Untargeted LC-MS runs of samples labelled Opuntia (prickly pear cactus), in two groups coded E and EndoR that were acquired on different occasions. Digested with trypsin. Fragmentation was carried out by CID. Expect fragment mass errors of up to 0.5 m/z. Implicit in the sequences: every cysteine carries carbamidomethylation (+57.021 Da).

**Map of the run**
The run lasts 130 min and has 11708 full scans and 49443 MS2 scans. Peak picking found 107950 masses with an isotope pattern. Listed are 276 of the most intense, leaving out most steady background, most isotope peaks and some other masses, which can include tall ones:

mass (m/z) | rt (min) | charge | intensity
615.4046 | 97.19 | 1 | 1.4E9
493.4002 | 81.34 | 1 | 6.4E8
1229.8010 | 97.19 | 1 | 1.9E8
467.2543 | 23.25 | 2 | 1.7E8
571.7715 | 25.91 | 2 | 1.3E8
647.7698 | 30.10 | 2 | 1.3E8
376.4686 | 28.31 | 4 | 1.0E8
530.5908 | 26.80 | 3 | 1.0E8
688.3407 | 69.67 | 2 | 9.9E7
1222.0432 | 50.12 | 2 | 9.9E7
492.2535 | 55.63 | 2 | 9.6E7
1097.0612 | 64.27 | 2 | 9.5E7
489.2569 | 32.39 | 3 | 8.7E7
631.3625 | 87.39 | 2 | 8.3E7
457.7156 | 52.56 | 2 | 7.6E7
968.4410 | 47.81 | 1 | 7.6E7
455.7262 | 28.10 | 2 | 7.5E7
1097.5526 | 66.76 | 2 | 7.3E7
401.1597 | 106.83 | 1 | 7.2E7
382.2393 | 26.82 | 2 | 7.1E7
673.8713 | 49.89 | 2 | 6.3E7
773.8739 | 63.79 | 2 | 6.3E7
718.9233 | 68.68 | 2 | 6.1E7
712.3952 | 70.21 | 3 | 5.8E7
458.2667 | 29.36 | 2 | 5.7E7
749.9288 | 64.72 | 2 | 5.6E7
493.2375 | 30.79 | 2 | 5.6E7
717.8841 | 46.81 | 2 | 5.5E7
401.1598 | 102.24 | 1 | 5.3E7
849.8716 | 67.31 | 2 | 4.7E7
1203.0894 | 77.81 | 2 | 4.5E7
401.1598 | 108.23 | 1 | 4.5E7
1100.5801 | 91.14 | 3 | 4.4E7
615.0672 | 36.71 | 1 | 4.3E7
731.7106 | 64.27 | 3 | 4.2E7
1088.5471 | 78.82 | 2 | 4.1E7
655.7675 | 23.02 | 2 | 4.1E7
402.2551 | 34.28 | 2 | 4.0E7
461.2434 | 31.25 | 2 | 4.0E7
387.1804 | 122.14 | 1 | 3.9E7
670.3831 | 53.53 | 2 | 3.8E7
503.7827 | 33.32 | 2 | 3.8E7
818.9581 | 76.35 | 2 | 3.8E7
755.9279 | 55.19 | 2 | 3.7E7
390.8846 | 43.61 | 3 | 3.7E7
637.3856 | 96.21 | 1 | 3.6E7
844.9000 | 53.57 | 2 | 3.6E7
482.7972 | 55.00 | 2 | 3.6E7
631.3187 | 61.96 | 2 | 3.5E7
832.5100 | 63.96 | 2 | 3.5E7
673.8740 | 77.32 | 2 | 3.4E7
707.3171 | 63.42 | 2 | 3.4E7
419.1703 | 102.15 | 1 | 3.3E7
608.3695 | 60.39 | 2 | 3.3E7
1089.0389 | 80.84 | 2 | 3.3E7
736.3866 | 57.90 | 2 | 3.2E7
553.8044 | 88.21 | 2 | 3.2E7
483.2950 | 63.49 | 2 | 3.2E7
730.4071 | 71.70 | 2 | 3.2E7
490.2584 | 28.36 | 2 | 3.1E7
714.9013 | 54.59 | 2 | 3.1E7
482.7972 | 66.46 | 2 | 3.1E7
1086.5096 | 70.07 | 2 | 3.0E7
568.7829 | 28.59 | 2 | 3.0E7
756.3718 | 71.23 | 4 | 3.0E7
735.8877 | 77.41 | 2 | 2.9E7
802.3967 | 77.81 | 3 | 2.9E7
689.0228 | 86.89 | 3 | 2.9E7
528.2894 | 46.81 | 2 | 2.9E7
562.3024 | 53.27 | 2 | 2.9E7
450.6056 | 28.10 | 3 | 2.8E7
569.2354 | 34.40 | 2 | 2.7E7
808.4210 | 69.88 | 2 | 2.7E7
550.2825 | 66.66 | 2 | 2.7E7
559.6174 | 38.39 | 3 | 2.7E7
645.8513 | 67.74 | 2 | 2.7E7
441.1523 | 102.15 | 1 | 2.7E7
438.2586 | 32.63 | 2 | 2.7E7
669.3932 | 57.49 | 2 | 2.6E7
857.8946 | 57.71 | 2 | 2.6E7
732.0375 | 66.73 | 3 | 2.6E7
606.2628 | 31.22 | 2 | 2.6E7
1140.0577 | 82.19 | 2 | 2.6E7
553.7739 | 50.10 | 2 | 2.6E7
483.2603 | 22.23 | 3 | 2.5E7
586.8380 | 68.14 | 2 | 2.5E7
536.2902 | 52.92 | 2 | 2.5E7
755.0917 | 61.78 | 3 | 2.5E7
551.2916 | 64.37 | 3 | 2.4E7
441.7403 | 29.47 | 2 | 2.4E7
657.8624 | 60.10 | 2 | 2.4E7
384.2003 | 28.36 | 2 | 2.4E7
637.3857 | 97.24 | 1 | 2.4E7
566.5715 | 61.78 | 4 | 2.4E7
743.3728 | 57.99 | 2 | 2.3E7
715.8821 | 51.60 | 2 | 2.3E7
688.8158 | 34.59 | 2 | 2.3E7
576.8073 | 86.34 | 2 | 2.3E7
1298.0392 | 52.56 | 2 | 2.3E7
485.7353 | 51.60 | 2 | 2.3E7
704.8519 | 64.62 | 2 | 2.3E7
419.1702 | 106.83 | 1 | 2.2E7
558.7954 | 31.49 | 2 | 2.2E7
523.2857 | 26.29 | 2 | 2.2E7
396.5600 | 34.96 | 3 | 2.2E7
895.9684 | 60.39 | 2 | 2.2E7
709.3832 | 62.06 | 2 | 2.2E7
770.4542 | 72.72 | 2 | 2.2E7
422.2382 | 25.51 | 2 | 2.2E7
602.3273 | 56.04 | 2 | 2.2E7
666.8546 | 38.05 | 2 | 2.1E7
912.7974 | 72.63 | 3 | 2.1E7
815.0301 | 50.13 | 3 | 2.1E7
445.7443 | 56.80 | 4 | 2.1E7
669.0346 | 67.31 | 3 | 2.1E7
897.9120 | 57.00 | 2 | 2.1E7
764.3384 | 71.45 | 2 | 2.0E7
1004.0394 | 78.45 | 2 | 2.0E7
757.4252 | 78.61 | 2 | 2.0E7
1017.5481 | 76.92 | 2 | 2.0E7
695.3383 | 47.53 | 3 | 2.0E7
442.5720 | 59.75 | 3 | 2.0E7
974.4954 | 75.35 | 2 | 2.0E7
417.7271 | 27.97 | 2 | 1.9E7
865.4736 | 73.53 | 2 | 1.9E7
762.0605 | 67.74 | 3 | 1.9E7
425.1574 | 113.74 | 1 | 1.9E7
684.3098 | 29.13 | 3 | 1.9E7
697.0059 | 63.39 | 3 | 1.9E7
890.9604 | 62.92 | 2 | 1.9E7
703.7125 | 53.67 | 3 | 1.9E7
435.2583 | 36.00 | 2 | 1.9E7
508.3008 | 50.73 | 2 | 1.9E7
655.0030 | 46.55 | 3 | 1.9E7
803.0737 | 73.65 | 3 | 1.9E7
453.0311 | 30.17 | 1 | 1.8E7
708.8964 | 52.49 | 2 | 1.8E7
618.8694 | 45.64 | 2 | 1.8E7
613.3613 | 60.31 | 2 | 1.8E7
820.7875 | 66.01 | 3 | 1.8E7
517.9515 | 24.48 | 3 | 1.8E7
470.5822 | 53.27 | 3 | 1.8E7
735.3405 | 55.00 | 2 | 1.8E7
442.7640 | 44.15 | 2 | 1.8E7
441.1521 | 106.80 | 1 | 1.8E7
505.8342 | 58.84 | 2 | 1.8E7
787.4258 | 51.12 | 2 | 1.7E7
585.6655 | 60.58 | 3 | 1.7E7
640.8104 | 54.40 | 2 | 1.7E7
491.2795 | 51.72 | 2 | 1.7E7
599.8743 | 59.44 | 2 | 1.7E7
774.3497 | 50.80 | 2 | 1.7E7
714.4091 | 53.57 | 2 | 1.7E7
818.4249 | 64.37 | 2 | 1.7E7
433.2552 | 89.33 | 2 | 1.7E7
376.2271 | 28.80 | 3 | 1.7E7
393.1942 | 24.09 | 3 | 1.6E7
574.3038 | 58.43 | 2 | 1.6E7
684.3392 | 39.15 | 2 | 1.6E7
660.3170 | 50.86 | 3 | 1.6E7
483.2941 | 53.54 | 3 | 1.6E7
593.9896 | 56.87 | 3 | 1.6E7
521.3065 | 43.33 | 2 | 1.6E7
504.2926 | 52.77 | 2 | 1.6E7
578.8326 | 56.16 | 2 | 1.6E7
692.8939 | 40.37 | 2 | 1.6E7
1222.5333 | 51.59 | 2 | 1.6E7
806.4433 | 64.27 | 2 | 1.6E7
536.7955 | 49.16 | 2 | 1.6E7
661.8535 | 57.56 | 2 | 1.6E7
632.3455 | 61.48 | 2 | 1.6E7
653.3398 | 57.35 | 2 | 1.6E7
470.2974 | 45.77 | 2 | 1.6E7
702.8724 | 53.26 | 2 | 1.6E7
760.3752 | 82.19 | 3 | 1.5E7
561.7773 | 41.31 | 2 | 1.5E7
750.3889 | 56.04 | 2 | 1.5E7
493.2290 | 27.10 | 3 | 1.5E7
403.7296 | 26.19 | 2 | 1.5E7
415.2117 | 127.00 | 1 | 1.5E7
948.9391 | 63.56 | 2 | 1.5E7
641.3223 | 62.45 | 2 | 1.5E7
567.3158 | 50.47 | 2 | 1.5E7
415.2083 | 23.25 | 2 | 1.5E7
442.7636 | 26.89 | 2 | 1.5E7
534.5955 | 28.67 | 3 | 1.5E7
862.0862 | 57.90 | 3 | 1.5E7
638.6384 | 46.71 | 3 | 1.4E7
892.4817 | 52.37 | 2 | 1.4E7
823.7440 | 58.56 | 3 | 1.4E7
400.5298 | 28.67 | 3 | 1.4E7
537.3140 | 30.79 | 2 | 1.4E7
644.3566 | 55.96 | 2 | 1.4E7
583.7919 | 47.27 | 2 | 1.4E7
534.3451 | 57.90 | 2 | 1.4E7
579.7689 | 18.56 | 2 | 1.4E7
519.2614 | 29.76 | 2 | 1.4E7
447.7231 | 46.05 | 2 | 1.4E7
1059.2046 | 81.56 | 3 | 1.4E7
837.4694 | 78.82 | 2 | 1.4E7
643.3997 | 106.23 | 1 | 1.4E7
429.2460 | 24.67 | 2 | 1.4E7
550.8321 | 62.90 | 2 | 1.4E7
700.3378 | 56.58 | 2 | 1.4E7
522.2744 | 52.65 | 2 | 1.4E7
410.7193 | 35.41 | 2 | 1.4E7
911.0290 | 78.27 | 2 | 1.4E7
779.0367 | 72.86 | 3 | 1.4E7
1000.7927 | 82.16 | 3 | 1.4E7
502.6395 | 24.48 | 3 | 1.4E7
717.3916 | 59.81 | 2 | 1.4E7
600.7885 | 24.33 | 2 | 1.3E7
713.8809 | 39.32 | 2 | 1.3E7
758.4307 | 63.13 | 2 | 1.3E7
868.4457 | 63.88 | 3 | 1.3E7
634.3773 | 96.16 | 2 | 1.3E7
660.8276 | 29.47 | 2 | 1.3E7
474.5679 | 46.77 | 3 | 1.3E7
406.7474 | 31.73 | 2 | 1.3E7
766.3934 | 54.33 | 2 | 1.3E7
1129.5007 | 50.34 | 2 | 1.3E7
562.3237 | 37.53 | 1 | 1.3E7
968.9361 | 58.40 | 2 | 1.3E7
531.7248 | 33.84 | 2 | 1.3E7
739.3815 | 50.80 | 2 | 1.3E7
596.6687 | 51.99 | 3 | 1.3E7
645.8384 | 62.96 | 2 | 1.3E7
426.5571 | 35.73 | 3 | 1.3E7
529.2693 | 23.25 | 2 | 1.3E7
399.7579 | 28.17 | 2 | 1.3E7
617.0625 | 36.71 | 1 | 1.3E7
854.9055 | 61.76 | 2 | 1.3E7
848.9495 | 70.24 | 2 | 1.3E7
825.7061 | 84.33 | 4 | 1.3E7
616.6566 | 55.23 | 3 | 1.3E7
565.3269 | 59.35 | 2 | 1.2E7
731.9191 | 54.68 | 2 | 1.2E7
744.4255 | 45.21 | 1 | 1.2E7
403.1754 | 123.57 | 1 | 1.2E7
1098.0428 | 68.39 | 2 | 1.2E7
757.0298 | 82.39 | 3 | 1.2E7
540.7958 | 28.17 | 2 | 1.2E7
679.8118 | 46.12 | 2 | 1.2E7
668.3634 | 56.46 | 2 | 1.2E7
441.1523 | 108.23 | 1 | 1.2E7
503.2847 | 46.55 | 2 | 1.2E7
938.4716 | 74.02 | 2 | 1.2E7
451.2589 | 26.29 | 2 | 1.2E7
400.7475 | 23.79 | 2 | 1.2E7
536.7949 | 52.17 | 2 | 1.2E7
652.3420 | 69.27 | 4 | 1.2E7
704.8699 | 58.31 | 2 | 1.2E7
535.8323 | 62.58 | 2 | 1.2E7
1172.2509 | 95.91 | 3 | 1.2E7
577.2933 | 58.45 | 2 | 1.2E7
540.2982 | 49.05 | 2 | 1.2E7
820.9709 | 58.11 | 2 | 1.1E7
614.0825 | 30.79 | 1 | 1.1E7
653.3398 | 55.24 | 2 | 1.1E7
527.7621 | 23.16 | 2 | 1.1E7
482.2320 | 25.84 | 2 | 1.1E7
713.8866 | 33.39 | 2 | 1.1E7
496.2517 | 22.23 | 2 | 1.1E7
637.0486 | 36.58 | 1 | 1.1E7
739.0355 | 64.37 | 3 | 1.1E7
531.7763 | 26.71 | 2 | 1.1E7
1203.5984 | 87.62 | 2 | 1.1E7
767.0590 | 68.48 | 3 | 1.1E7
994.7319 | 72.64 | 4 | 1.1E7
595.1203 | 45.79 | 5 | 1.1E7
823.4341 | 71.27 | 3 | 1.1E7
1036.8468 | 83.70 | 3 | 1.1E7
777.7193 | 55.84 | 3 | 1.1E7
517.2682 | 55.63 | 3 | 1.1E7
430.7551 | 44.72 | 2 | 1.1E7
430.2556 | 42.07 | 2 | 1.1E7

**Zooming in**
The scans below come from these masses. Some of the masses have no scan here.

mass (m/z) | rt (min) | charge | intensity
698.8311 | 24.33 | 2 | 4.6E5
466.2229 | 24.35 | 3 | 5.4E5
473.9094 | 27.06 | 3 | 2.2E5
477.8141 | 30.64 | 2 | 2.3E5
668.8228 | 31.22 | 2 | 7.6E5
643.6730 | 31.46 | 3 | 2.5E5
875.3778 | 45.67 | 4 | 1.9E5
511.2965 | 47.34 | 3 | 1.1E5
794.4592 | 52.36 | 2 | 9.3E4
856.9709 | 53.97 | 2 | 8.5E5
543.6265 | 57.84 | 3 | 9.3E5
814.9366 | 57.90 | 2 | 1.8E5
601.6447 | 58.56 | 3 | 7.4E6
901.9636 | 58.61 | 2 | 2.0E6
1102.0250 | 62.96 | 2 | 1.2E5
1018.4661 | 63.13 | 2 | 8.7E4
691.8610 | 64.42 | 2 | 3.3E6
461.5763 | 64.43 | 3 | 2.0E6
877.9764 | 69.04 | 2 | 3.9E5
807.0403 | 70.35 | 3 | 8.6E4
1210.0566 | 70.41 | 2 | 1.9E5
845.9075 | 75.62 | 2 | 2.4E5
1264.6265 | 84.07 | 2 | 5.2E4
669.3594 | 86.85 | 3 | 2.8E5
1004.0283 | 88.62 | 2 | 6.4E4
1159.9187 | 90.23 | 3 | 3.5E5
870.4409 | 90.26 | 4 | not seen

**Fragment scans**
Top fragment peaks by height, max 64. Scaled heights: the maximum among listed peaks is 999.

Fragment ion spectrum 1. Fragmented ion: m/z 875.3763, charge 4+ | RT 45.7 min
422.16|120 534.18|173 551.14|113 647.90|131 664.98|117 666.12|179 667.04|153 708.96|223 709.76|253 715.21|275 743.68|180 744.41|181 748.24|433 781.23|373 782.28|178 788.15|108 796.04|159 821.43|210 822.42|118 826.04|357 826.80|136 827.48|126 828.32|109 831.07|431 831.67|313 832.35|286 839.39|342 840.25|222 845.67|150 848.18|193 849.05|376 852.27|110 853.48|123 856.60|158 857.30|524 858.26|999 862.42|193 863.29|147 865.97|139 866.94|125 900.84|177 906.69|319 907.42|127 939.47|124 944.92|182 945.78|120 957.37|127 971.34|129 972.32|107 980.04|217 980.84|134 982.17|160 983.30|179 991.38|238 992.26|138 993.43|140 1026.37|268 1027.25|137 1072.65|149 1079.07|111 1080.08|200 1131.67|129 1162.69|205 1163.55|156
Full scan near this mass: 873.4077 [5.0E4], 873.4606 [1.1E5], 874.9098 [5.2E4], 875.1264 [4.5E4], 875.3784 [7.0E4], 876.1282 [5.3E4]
First choice: STEHLPMEGHNDNQAPSITTVDNEVDDECSR isolated at M+1 - probable, 85%
Peak labels:
781.23,y6
839.39,y22+++
906.69,b25+++
831.67,b15++
991.38,y8-H2O
980.04,b18++
666.12,y5
782.28,y6 isotope
534.18,y4-NH3
796.04,b14++
992.26,y8-H2O isotope
907.42,b8-H2O
422.16,y3
551.14,y4

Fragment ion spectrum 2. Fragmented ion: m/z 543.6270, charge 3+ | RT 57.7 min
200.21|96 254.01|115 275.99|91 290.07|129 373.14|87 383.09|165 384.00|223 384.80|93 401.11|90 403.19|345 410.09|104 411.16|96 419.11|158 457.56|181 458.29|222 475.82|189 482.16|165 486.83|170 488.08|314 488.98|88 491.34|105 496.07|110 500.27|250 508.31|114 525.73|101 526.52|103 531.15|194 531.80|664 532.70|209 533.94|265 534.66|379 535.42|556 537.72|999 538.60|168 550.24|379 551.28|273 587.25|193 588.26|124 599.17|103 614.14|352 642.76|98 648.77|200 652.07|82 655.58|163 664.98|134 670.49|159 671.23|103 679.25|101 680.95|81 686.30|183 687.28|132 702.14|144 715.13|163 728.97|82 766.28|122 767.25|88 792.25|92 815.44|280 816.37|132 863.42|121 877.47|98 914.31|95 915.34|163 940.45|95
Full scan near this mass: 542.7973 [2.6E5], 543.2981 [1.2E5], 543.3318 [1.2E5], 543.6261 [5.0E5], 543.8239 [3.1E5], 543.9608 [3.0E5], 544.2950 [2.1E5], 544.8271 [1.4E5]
First choice: LLVHESIASEFLDR - secure, 99%
Peak labels:
537.72,p-H2O+++
550.24,y4
614.14,b11++
403.19,y3
475.82,y8++ or b9++
670.49,b12++
419.11,y7++
702.14,y12++
290.07,y2
766.28,y6
863.42,b8
679.25,y5 or b6

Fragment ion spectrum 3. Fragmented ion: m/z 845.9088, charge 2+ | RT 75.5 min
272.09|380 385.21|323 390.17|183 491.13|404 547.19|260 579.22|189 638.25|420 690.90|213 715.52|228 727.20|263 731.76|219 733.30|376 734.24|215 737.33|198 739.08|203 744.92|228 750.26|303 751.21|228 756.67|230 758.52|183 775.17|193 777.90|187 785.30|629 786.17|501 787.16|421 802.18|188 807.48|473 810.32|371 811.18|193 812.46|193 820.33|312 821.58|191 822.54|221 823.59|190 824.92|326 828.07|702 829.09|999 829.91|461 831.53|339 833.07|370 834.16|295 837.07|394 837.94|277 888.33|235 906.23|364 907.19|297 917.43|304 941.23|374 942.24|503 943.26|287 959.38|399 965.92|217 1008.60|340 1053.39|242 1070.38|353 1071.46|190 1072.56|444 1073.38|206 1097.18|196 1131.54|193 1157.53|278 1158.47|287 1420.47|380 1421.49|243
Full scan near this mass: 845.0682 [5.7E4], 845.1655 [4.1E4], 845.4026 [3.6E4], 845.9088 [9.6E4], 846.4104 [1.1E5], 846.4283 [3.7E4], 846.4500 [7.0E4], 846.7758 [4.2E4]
First choice: SDFTGLEGVFFTGASR - secure, 99%
Peak labels:
785.30,y7
638.25,y6
491.13,y5
837.07,p-H2O++
941.23,y9
906.23,b9
1070.38,y10
750.26,b7
1053.39,b10
888.33,b9-H2O
744.92,y14++
1071.46,y10 isotope
802.18,y15++
390.17,y4

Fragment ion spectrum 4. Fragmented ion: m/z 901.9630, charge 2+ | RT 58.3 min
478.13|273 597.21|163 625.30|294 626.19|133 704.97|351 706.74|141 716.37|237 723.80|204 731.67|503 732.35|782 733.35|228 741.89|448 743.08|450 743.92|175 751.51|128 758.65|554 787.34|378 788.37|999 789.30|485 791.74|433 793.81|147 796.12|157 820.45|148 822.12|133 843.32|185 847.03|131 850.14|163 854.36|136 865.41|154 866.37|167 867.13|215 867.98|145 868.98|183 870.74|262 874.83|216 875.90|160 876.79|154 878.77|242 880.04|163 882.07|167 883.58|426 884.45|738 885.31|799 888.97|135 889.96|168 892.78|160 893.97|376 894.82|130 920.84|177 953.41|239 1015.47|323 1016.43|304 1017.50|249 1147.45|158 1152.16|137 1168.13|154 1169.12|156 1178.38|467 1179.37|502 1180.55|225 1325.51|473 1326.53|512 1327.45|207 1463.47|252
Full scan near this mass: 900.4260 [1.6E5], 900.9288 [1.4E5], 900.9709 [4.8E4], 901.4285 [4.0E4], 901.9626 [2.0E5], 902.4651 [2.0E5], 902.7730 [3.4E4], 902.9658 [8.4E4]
First choice: NIIHFYN[Deamidated]LANQAVER - uncertain, 45%
Peak labels:
788.37,b6
885.31,b7-H2O
732.35,y12++
789.30,b6 isotope
1325.51,y11
1178.38,y10
787.34,y7
1015.47,y9
625.30,b5
478.13,b4
716.37,y6
597.21,a5
892.78,p-H2O++
626.19,b5 isotope

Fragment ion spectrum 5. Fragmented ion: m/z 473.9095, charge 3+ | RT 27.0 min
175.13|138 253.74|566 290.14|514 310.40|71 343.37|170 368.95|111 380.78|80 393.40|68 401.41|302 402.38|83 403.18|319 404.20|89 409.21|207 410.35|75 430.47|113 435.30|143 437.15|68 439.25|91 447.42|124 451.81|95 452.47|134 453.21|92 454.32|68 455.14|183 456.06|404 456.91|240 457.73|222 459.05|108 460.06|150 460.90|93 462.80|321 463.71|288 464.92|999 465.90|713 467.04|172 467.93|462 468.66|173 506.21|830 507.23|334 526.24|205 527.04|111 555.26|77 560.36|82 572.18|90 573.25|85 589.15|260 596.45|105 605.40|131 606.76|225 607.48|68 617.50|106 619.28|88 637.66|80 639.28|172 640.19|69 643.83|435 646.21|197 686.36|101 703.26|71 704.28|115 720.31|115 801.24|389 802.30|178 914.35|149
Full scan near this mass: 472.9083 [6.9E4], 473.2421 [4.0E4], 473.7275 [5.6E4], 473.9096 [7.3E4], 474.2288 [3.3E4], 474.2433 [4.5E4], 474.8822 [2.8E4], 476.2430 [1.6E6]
First choice: HYTGLNDLPPHR - secure, 99%
Peak labels:
506.21,y4
253.74,y4++
467.93,p-H2O+++
801.24,b7
507.23,y4 isotope
401.41,b7++
409.21,y3
802.30,b7 isotope
914.35,b8
175.13,y1
459.05,b4
686.36,b6
572.18,b5
619.28,y5
560.36,y10++
410.35,y3 isotope
310.40,y5++

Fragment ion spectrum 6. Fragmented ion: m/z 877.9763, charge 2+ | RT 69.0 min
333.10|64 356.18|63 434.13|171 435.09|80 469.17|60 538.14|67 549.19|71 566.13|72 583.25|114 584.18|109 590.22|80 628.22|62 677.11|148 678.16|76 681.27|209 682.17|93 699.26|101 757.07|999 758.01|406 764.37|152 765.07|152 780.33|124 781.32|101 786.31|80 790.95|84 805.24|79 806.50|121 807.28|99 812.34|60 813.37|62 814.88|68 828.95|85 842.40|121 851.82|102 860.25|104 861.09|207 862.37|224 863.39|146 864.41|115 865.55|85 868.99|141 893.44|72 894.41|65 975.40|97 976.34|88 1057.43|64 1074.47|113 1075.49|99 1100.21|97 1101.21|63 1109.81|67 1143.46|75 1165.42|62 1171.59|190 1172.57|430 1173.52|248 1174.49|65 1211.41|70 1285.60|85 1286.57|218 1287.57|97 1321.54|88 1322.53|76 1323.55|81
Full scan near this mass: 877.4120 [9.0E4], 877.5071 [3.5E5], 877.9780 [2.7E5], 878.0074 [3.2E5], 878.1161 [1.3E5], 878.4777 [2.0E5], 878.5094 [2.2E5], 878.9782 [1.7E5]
First choice: [Acetyl]-TVPQNVVLGQSGVTWK - secure, 99%
Peak labels:
757.07,y14++
862.37,y8
681.27,b6
434.13,y3
863.39,y8 isotope
868.99,p-H2O++
780.33,b7
806.50,y15++
1074.47,y10
975.40,y9
1287.57,y12
682.17,b6 isotope
1321.54,b13
590.22,y5
805.24,y7
1322.53,b13 isotope
893.44,b8
1057.43,y10-NH3
333.10,y2
1165.42,b11

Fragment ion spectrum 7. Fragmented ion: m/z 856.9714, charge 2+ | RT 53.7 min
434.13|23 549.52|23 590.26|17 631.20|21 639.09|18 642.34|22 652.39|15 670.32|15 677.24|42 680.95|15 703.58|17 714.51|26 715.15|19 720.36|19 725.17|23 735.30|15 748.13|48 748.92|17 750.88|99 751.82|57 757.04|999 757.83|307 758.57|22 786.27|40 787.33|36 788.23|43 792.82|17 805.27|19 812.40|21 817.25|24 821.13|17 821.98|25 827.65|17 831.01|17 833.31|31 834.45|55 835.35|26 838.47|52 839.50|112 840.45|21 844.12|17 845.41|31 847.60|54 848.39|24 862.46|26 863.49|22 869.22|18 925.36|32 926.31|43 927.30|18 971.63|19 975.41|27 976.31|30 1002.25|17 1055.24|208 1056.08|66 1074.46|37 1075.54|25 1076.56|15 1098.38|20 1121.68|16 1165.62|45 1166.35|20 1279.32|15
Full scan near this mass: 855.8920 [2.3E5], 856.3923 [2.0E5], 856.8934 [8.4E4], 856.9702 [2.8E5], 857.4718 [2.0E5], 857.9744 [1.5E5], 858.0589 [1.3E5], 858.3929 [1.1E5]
Relative to scan 6, the neutral mass is about 42.01 Da lighter. Shared peaks include scan 6's y3, y8, y9, y10 and y14++.
First choice: TVPQNVVLGQSGVTWK - secure, 99%
Peak labels:
757.04,y14++
834.45,b8-NH3
788.23,y7-NH3
677.24,y6
1074.46,y10
845.41,y8-NH3
833.31,b8-H2O
975.41,y9
835.35,b8-NH3 isotope
862.46,y8
1075.54,y10 isotope
434.13,y3

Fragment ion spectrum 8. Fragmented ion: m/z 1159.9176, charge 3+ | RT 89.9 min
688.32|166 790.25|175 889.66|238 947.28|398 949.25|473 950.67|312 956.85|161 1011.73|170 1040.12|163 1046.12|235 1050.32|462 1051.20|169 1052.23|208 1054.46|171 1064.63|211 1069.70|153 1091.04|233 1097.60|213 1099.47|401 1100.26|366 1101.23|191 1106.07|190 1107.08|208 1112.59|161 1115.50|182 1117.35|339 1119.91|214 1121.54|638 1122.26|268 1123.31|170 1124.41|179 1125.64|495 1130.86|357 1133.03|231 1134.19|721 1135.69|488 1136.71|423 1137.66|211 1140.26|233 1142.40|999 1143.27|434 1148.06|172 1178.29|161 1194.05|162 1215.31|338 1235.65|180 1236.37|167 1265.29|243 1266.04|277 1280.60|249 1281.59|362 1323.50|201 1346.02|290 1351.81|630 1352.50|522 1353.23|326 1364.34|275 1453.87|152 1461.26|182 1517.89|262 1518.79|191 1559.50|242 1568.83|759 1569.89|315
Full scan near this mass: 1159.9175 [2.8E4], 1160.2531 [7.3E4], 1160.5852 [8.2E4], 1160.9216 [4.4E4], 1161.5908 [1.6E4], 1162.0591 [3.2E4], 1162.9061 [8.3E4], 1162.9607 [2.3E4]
First choice: YRPGVPILSVVVPVLSTDSFDWTCTDETPAR - probable, 90%
Peak labels:
1121.54,b21++
949.25,y8
1050.32,y9
1099.47,y19++
947.28,b18++
1517.89,b27++
1280.60,b12
1265.29,b23++
889.66,b17++
1236.37,y10
688.32,y6
1112.59,b21-H2O++

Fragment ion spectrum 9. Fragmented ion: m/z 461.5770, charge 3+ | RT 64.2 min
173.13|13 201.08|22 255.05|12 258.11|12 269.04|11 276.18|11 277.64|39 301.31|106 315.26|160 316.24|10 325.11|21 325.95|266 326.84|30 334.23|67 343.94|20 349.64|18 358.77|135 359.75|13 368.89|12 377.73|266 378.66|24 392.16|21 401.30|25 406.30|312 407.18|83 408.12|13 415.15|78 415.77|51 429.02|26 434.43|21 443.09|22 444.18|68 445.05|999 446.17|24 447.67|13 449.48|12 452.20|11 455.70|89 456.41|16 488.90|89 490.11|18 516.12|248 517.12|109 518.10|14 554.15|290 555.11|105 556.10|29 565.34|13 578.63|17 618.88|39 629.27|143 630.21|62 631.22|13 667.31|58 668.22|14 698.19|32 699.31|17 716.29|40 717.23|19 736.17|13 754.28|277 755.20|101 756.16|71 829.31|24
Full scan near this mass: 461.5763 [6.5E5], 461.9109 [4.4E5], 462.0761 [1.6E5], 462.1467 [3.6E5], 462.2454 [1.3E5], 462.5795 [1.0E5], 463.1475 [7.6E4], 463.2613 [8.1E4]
First choice: RPDFISIFMEK - secure, 99%
Peak labels:
406.30,b7-H2O++
554.15,y4
754.28,y6
377.73,y6++
516.12,b4
315.26,b5++
629.27,b5
358.77,b6++
517.12,b4 isotope
555.11,y4 isotope
755.20,y6 isotope
455.70,p-H2O+++
488.90,b8++
415.15,b7++
334.23,y5++
630.21,b5 isotope
667.31,y5
716.29,b6
277.64,y4++
618.88,b10++
829.31,b7
325.11,y5-H2O++
717.23,b6 isotope
668.22,y5 isotope

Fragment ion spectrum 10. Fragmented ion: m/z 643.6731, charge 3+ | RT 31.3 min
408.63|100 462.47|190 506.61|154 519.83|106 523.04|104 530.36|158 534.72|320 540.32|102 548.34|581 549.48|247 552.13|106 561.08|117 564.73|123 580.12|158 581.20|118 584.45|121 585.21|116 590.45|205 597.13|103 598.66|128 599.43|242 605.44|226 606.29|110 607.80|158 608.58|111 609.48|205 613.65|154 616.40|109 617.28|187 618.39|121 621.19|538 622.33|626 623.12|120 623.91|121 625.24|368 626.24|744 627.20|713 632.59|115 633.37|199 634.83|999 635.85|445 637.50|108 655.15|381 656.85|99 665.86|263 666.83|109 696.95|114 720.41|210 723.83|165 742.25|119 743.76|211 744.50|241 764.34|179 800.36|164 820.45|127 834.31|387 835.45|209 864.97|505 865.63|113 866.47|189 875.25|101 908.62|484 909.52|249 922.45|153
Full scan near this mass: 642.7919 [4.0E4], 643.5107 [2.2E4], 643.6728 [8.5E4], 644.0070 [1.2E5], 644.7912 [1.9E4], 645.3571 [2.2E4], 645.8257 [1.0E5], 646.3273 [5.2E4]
First choice: ISEIRPGQDVNVTTNTGK - secure, 99%
Peak labels:
548.34,b10++
621.19,y6
864.97,y16++
908.62,y17++
834.31,y8
655.15,b12++
665.86,y13++
599.43,b5
605.44,b11++
743.76,y14++
720.41,y7
835.45,y8 isotope
617.28,y12++
800.36,y15++

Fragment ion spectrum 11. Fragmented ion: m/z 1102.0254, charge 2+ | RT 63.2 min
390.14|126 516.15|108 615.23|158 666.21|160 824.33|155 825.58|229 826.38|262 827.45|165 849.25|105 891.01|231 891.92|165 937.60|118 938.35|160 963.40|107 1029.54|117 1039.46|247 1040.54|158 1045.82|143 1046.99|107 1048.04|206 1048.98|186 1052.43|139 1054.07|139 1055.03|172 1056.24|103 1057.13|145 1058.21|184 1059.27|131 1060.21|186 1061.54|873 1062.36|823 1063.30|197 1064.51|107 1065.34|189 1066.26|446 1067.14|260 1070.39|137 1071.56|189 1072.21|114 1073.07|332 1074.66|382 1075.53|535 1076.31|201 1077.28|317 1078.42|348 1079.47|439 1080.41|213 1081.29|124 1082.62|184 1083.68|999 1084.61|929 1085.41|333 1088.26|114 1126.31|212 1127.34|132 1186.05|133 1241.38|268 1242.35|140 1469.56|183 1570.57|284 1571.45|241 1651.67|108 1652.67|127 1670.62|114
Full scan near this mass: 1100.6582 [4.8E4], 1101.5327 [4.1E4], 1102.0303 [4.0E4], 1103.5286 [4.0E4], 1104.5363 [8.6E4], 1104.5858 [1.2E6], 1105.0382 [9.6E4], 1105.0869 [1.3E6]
First choice: EGSLFVTDLDSTNGTYINEK - secure, 99%
Peak labels:
1077.28,b10
1570.57,y14
1241.38,y11
1039.46,y9
1571.45,y14 isotope
1126.31,y10
1469.56,y13
938.35,y8
666.21,y5
615.23,b6-H2O
1040.54,y9 isotope
824.33,y7
1242.35,y11 isotope
1127.34,y10 isotope
1652.67,y15-NH3
390.14,y3
516.15,b5-H2O
1651.67,y15-H2O
849.25,b8

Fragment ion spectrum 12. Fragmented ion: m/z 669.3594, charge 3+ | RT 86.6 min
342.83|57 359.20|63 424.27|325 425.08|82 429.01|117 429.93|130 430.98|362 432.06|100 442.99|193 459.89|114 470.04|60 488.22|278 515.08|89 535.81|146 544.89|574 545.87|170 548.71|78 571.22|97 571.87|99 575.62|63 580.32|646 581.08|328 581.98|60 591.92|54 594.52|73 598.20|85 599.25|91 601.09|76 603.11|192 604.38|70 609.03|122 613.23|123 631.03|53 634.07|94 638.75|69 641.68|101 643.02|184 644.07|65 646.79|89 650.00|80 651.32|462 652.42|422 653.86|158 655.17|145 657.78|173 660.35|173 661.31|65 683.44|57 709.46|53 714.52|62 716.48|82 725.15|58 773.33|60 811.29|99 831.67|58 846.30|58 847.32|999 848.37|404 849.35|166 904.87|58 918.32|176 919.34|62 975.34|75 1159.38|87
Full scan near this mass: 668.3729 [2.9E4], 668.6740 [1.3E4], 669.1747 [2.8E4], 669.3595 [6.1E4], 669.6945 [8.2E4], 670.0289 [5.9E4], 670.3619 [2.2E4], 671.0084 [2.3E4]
First choice: TTLTAALTMALAPFGNSTPK - secure, 99%
Peak labels:
847.32,y8
580.32,b12++
544.89,b11++
848.37,y8 isotope
424.27,y8++
488.22,b5 or b10++
603.11,y6
918.32,y9
535.81,b11-H2O++
459.89,y9++
571.22,b12-H2O++
1159.38,b12
975.34,b10
919.34,y9 isotope
773.33,b8
470.04,b5-H2O

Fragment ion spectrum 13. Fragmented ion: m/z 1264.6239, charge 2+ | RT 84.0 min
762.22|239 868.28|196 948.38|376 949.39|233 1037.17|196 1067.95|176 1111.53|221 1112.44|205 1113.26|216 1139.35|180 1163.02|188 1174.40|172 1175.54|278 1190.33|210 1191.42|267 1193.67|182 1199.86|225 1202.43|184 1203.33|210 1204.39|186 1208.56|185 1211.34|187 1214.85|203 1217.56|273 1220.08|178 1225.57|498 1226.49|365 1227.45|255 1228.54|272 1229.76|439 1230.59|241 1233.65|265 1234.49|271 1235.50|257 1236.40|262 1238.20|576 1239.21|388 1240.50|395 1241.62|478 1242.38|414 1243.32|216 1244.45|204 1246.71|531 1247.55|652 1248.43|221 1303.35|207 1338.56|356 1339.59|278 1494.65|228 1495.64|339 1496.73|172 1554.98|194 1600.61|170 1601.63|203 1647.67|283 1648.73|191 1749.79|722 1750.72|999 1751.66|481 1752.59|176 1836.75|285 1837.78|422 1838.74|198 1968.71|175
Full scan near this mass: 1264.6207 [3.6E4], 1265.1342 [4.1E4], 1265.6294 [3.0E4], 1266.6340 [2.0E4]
First choice: FGNIEMSPSAGVLNYGQGLFEGLK - probable, 90%
Peak labels:
1749.79,y17
1225.57,y11
948.38,y9
1226.49,y11 isotope
1338.56,y12
1836.75,y18
1339.59,y12 isotope
762.22,b7-NH3
949.39,y9 isotope
1494.65,y14
1111.53,y10
1190.33,b12
1208.56,y11-NH3

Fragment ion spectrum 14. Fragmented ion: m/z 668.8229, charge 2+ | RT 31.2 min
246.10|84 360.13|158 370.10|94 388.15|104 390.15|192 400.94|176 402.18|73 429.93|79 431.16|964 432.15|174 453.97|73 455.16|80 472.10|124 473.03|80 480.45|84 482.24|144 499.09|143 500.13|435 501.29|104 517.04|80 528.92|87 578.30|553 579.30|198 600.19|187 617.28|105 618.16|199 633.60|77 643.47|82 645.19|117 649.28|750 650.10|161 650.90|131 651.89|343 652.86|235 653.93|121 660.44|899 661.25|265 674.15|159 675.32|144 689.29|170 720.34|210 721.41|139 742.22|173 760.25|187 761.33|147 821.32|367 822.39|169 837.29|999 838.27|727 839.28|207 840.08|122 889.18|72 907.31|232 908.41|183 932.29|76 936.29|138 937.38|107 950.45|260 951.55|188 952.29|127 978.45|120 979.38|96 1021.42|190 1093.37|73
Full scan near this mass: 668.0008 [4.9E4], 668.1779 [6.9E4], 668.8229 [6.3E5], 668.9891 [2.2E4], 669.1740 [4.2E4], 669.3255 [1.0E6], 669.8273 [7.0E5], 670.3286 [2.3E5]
First choice: VGDEVYGNINEK - probable, 90%
Peak labels:
837.29,y7
500.13,b5
720.34,b7
390.15,y3
600.19,y5-NH3
400.94,b4
674.15,y6
936.29,y8
472.10,a5
645.19,b6-H2O
617.28,y5
501.29,b5 isotope

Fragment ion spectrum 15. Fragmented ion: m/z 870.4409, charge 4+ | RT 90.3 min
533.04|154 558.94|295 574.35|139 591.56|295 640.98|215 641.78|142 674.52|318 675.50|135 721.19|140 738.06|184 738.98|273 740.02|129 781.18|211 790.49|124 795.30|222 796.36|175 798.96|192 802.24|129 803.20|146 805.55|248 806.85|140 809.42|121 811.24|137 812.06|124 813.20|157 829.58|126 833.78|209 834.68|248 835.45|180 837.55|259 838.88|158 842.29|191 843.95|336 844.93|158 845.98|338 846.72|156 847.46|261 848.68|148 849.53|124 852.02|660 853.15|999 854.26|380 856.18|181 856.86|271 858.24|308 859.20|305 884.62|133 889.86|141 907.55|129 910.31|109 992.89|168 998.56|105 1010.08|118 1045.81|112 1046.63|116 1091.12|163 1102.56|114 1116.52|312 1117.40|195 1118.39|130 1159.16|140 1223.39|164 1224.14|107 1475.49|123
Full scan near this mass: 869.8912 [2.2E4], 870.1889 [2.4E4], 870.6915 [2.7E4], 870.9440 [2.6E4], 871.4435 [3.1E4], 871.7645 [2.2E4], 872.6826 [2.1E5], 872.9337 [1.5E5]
First choice: not identified

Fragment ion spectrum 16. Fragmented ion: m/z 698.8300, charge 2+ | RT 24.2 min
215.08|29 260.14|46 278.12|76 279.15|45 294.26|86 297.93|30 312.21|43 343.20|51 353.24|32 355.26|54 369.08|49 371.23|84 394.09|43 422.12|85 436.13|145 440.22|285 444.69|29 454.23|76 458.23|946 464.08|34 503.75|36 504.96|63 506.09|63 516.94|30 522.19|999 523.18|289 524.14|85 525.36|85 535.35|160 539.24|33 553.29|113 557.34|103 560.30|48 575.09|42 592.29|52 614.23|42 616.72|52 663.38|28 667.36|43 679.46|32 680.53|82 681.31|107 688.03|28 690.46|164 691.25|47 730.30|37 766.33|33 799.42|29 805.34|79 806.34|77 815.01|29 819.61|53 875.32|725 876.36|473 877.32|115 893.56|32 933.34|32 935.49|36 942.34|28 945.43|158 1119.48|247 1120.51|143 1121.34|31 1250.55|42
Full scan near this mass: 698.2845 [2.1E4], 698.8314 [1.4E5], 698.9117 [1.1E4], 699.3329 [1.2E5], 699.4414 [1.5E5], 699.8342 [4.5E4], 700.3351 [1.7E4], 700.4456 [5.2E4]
First choice: RYSDPSVQADMK - secure, 99%
Peak labels:
522.19,b4
458.23,b8-H2O++
875.32,y8
876.36,y8 isotope
523.18,b4 isotope
1119.48,b10
1120.51,b10 isotope
805.34,b7
278.12,y2
592.29,y5
260.14,y2-H2O
1250.55,b11
464.08,y4
539.24,y10++
933.34,b8

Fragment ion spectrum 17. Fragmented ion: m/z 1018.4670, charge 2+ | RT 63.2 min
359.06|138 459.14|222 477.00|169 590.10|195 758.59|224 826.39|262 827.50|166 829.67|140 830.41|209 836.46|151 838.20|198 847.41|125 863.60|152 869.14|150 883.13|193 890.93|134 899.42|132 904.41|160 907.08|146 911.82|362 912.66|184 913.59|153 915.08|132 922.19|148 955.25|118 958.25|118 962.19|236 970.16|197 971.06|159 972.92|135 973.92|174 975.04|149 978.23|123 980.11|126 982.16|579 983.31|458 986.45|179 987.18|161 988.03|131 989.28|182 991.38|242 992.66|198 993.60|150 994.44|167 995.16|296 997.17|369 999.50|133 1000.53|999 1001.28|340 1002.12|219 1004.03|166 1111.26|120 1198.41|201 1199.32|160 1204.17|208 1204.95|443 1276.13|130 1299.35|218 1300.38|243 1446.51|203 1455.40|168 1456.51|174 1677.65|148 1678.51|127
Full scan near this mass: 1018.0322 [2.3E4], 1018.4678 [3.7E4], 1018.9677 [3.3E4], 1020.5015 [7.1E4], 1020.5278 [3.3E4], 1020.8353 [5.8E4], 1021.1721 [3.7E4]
First choice: [Acetyl]-ADTFLFTSESVNEGHPDK - secure, 99%
Peak labels:
982.16,y9
983.31,y9 isotope
1299.35,y12
1446.51,y13
1198.41,y11
838.20,b7
590.10,b5
477.00,b4
904.41,y16++
1199.32,y11 isotope
1677.65,b15
359.06,y3
1678.51,b15 isotope
1111.26,y10

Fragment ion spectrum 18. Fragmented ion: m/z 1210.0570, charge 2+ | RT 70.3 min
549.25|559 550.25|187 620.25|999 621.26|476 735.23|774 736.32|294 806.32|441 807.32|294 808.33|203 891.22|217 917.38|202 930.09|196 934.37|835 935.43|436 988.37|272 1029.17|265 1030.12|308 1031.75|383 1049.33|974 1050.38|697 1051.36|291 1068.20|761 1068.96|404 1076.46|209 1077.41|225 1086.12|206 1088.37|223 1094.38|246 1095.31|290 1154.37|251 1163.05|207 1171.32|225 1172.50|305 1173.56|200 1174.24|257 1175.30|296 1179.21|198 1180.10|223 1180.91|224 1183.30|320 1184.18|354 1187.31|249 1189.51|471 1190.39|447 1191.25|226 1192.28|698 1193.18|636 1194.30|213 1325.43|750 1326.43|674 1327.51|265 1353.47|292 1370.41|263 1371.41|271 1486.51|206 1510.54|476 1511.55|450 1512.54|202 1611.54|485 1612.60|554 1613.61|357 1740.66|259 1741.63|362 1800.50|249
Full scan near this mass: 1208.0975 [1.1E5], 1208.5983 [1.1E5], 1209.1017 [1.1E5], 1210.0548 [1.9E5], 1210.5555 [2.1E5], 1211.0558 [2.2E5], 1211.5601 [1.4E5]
First choice: EDISSFETGQIYDQADAGGFIR - secure, 99%
Peak labels:
620.25,y6
1049.33,y10
934.37,y9
735.23,y7
1325.43,y12
1050.38,y10 isotope
1326.43,y12 isotope
549.25,y5
1612.60,y15 isotope
1611.54,y15
621.26,y6 isotope
1510.54,y14
1511.55,y14 isotope
806.32,y8
935.43,y9 isotope
736.32,y7 isotope
807.32,y8 isotope
1353.47,b12-NH3
988.37,y18++
1371.41,b12 isotope
1370.41,b12
1740.66,y16
1094.38,b10
1077.41,b10-NH3
1088.37,y20++
891.22,b8-H2O
1076.46,b10-H2O
917.38,y9-NH3
550.25,y5 isotope

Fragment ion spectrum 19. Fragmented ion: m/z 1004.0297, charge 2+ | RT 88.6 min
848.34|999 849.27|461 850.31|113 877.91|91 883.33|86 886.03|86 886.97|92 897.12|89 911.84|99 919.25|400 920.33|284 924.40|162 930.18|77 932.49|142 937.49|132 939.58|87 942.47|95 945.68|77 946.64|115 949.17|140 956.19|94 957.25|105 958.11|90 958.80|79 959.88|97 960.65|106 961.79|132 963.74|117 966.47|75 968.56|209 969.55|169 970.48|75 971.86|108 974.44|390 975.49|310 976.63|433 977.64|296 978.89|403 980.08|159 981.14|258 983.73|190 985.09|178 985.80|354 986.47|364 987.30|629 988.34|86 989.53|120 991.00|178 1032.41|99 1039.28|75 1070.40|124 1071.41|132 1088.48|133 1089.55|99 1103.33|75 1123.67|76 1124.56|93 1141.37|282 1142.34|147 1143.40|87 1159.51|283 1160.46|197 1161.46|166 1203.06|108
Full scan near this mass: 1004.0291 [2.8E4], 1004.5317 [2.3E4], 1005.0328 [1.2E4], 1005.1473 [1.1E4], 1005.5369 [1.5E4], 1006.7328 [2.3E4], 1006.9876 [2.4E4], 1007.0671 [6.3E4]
First choice: unknown

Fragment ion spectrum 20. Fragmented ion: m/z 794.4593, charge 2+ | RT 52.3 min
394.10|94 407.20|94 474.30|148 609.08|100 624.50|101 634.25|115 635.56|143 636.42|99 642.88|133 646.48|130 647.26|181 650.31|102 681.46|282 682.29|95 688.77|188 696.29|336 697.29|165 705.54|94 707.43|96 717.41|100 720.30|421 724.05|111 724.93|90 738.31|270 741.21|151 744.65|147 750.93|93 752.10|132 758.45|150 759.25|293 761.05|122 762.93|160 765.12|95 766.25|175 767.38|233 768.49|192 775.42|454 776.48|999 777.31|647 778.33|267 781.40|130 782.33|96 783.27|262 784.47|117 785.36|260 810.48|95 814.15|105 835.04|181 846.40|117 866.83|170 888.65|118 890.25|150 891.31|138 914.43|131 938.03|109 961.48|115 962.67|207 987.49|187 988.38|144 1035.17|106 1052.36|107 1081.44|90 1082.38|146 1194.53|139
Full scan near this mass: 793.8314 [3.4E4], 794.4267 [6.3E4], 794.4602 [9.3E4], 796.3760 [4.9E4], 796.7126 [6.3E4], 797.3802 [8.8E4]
First choice: no peptide assigned

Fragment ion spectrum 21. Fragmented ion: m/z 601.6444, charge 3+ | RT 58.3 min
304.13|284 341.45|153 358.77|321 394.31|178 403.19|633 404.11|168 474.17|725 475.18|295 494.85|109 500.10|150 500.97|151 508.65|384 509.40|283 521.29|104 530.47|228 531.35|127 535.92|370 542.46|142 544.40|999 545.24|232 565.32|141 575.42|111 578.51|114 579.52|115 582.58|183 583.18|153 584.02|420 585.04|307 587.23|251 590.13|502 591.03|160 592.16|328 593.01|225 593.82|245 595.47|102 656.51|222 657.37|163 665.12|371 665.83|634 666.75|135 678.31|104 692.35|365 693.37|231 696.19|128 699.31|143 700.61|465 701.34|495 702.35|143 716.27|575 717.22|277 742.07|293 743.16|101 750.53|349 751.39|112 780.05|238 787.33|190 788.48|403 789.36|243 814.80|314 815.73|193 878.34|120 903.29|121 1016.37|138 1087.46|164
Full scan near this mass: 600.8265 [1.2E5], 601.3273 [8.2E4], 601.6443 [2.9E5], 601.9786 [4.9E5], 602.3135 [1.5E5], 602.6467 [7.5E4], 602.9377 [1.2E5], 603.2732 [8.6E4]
First choice: N[Deamidated]IIHFYNLANQAVER - favoured, 65%; NIIHFYN[Deamidated]LANQAVER - outside chance, 5%
The fragments leave the site open.
Peak labels for the first candidate:
544.40,b9++
474.17,y4
665.83,b11++
403.19,y3
716.27,y6
701.34,b12++
508.65,b8++
750.53,b13++
358.77,y6++
814.80,b14++
475.18,y4 isotope
304.13,y2
717.22,y6 isotope
656.51,b11-H2O++
787.33,y7
394.31,y7++
404.11,y3 isotope
1087.46,b9
699.31,y6-NH3
1016.37,b8
903.29,b7

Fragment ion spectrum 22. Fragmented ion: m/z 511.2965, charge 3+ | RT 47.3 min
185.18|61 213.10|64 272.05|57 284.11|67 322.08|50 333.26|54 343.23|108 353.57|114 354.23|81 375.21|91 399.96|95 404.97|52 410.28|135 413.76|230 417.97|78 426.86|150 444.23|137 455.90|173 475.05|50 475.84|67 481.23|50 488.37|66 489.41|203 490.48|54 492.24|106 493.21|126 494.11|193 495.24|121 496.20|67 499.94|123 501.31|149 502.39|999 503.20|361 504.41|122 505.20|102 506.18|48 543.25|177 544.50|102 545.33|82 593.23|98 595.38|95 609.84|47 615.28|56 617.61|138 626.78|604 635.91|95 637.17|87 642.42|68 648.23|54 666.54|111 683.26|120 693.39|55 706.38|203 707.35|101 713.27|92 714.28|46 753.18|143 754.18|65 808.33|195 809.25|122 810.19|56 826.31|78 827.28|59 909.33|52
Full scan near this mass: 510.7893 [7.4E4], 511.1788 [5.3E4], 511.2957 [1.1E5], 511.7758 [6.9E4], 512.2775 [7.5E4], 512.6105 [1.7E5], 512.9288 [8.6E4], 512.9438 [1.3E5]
First choice: AELKN[Deamidated]GVLYVTVPK - probable, 90%
Peak labels:
413.76,b8++
706.38,y6
543.25,y5
444.23,y4
410.28,y7++
666.54,y12++
343.23,y3
707.35,y6 isotope
595.38,b11++
635.91,b12-H2O++
713.27,b7
826.31,b8
488.37,y9++
693.39,b13++
609.84,y11++
714.28,b7 isotope

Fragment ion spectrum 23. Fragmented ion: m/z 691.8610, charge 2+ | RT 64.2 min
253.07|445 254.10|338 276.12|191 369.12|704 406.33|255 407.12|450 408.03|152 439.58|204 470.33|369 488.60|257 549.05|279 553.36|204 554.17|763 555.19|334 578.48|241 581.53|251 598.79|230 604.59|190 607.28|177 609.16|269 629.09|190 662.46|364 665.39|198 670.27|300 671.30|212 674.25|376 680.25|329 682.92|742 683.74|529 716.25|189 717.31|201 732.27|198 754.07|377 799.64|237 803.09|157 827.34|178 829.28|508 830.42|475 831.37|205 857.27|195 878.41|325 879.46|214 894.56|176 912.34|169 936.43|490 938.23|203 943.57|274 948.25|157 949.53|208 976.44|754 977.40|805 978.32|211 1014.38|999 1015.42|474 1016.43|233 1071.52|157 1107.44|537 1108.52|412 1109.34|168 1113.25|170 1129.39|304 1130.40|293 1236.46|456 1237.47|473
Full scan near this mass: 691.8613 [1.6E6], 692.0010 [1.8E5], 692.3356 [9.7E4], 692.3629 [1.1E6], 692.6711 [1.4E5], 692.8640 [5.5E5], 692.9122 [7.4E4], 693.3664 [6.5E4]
The same neutral mass as scan 9, at another charge and at about the same time. The peaks in common include scan 9's b5, b6, b7 and y4.
First choice: RPDFISIFMEK - secure, 99%
Peak labels:
1014.38,y8
554.17,y4
976.44,b8
682.92,p-H2O++
369.12,b3
1107.44,b9
829.28,b7
1015.42,y8 isotope
1236.46,b10
407.12,y3
1108.52,b9 isotope
555.19,y4 isotope
1129.39,y9
276.12,y2
629.09,b5
716.25,b6
408.03,y3 isotope

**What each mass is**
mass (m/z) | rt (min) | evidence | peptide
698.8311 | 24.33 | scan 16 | RYSDPSVQADMK
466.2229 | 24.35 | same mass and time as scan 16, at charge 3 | RYSDPSVQADMK
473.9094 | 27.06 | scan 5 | HYTGLNDLPPHR
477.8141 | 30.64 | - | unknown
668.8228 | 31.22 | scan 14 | VGDEVYGNINEK
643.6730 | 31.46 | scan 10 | ISEIRPGQDVNVTTNTGK
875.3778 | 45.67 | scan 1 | STEHLPMEGHNDNQAPSITTVDNEVDDECSR isolated at M+1
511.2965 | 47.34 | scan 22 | AELKN[Deamidated]GVLYVTVPK
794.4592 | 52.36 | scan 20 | unknown
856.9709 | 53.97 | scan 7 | TVPQNVVLGQSGVTWK
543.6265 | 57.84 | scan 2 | LLVHESIASEFLDR
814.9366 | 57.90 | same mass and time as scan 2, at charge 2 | LLVHESIASEFLDR
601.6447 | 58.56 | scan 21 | N[Deamidated]IIHFYNLANQAVER (uncertain)
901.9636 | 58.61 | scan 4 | NIIHFYN[Deamidated]LANQAVER (only a guess)
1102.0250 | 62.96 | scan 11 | EGSLFVTDLDSTNGTYINEK
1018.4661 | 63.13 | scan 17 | [Acetyl]-ADTFLFTSESVNEGHPDK
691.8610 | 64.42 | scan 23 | RPDFISIFMEK
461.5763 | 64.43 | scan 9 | RPDFISIFMEK
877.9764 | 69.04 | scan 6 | [Acetyl]-TVPQNVVLGQSGVTWK
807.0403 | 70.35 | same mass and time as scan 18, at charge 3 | EDISSFETGQIYDQADAGGFIR
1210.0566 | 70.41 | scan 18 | EDISSFETGQIYDQADAGGFIR
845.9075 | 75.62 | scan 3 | SDFTGLEGVFFTGASR
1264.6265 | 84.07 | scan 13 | FGNIEMSPSAGVLNYGQGLFEGLK
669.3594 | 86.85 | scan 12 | TTLTAALTMALAPFGNSTPK
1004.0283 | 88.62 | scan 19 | unknown
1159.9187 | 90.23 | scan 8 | YRPGVPILSVVVPVLSTDSFDWTCTDETPAR
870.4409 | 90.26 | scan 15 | unknown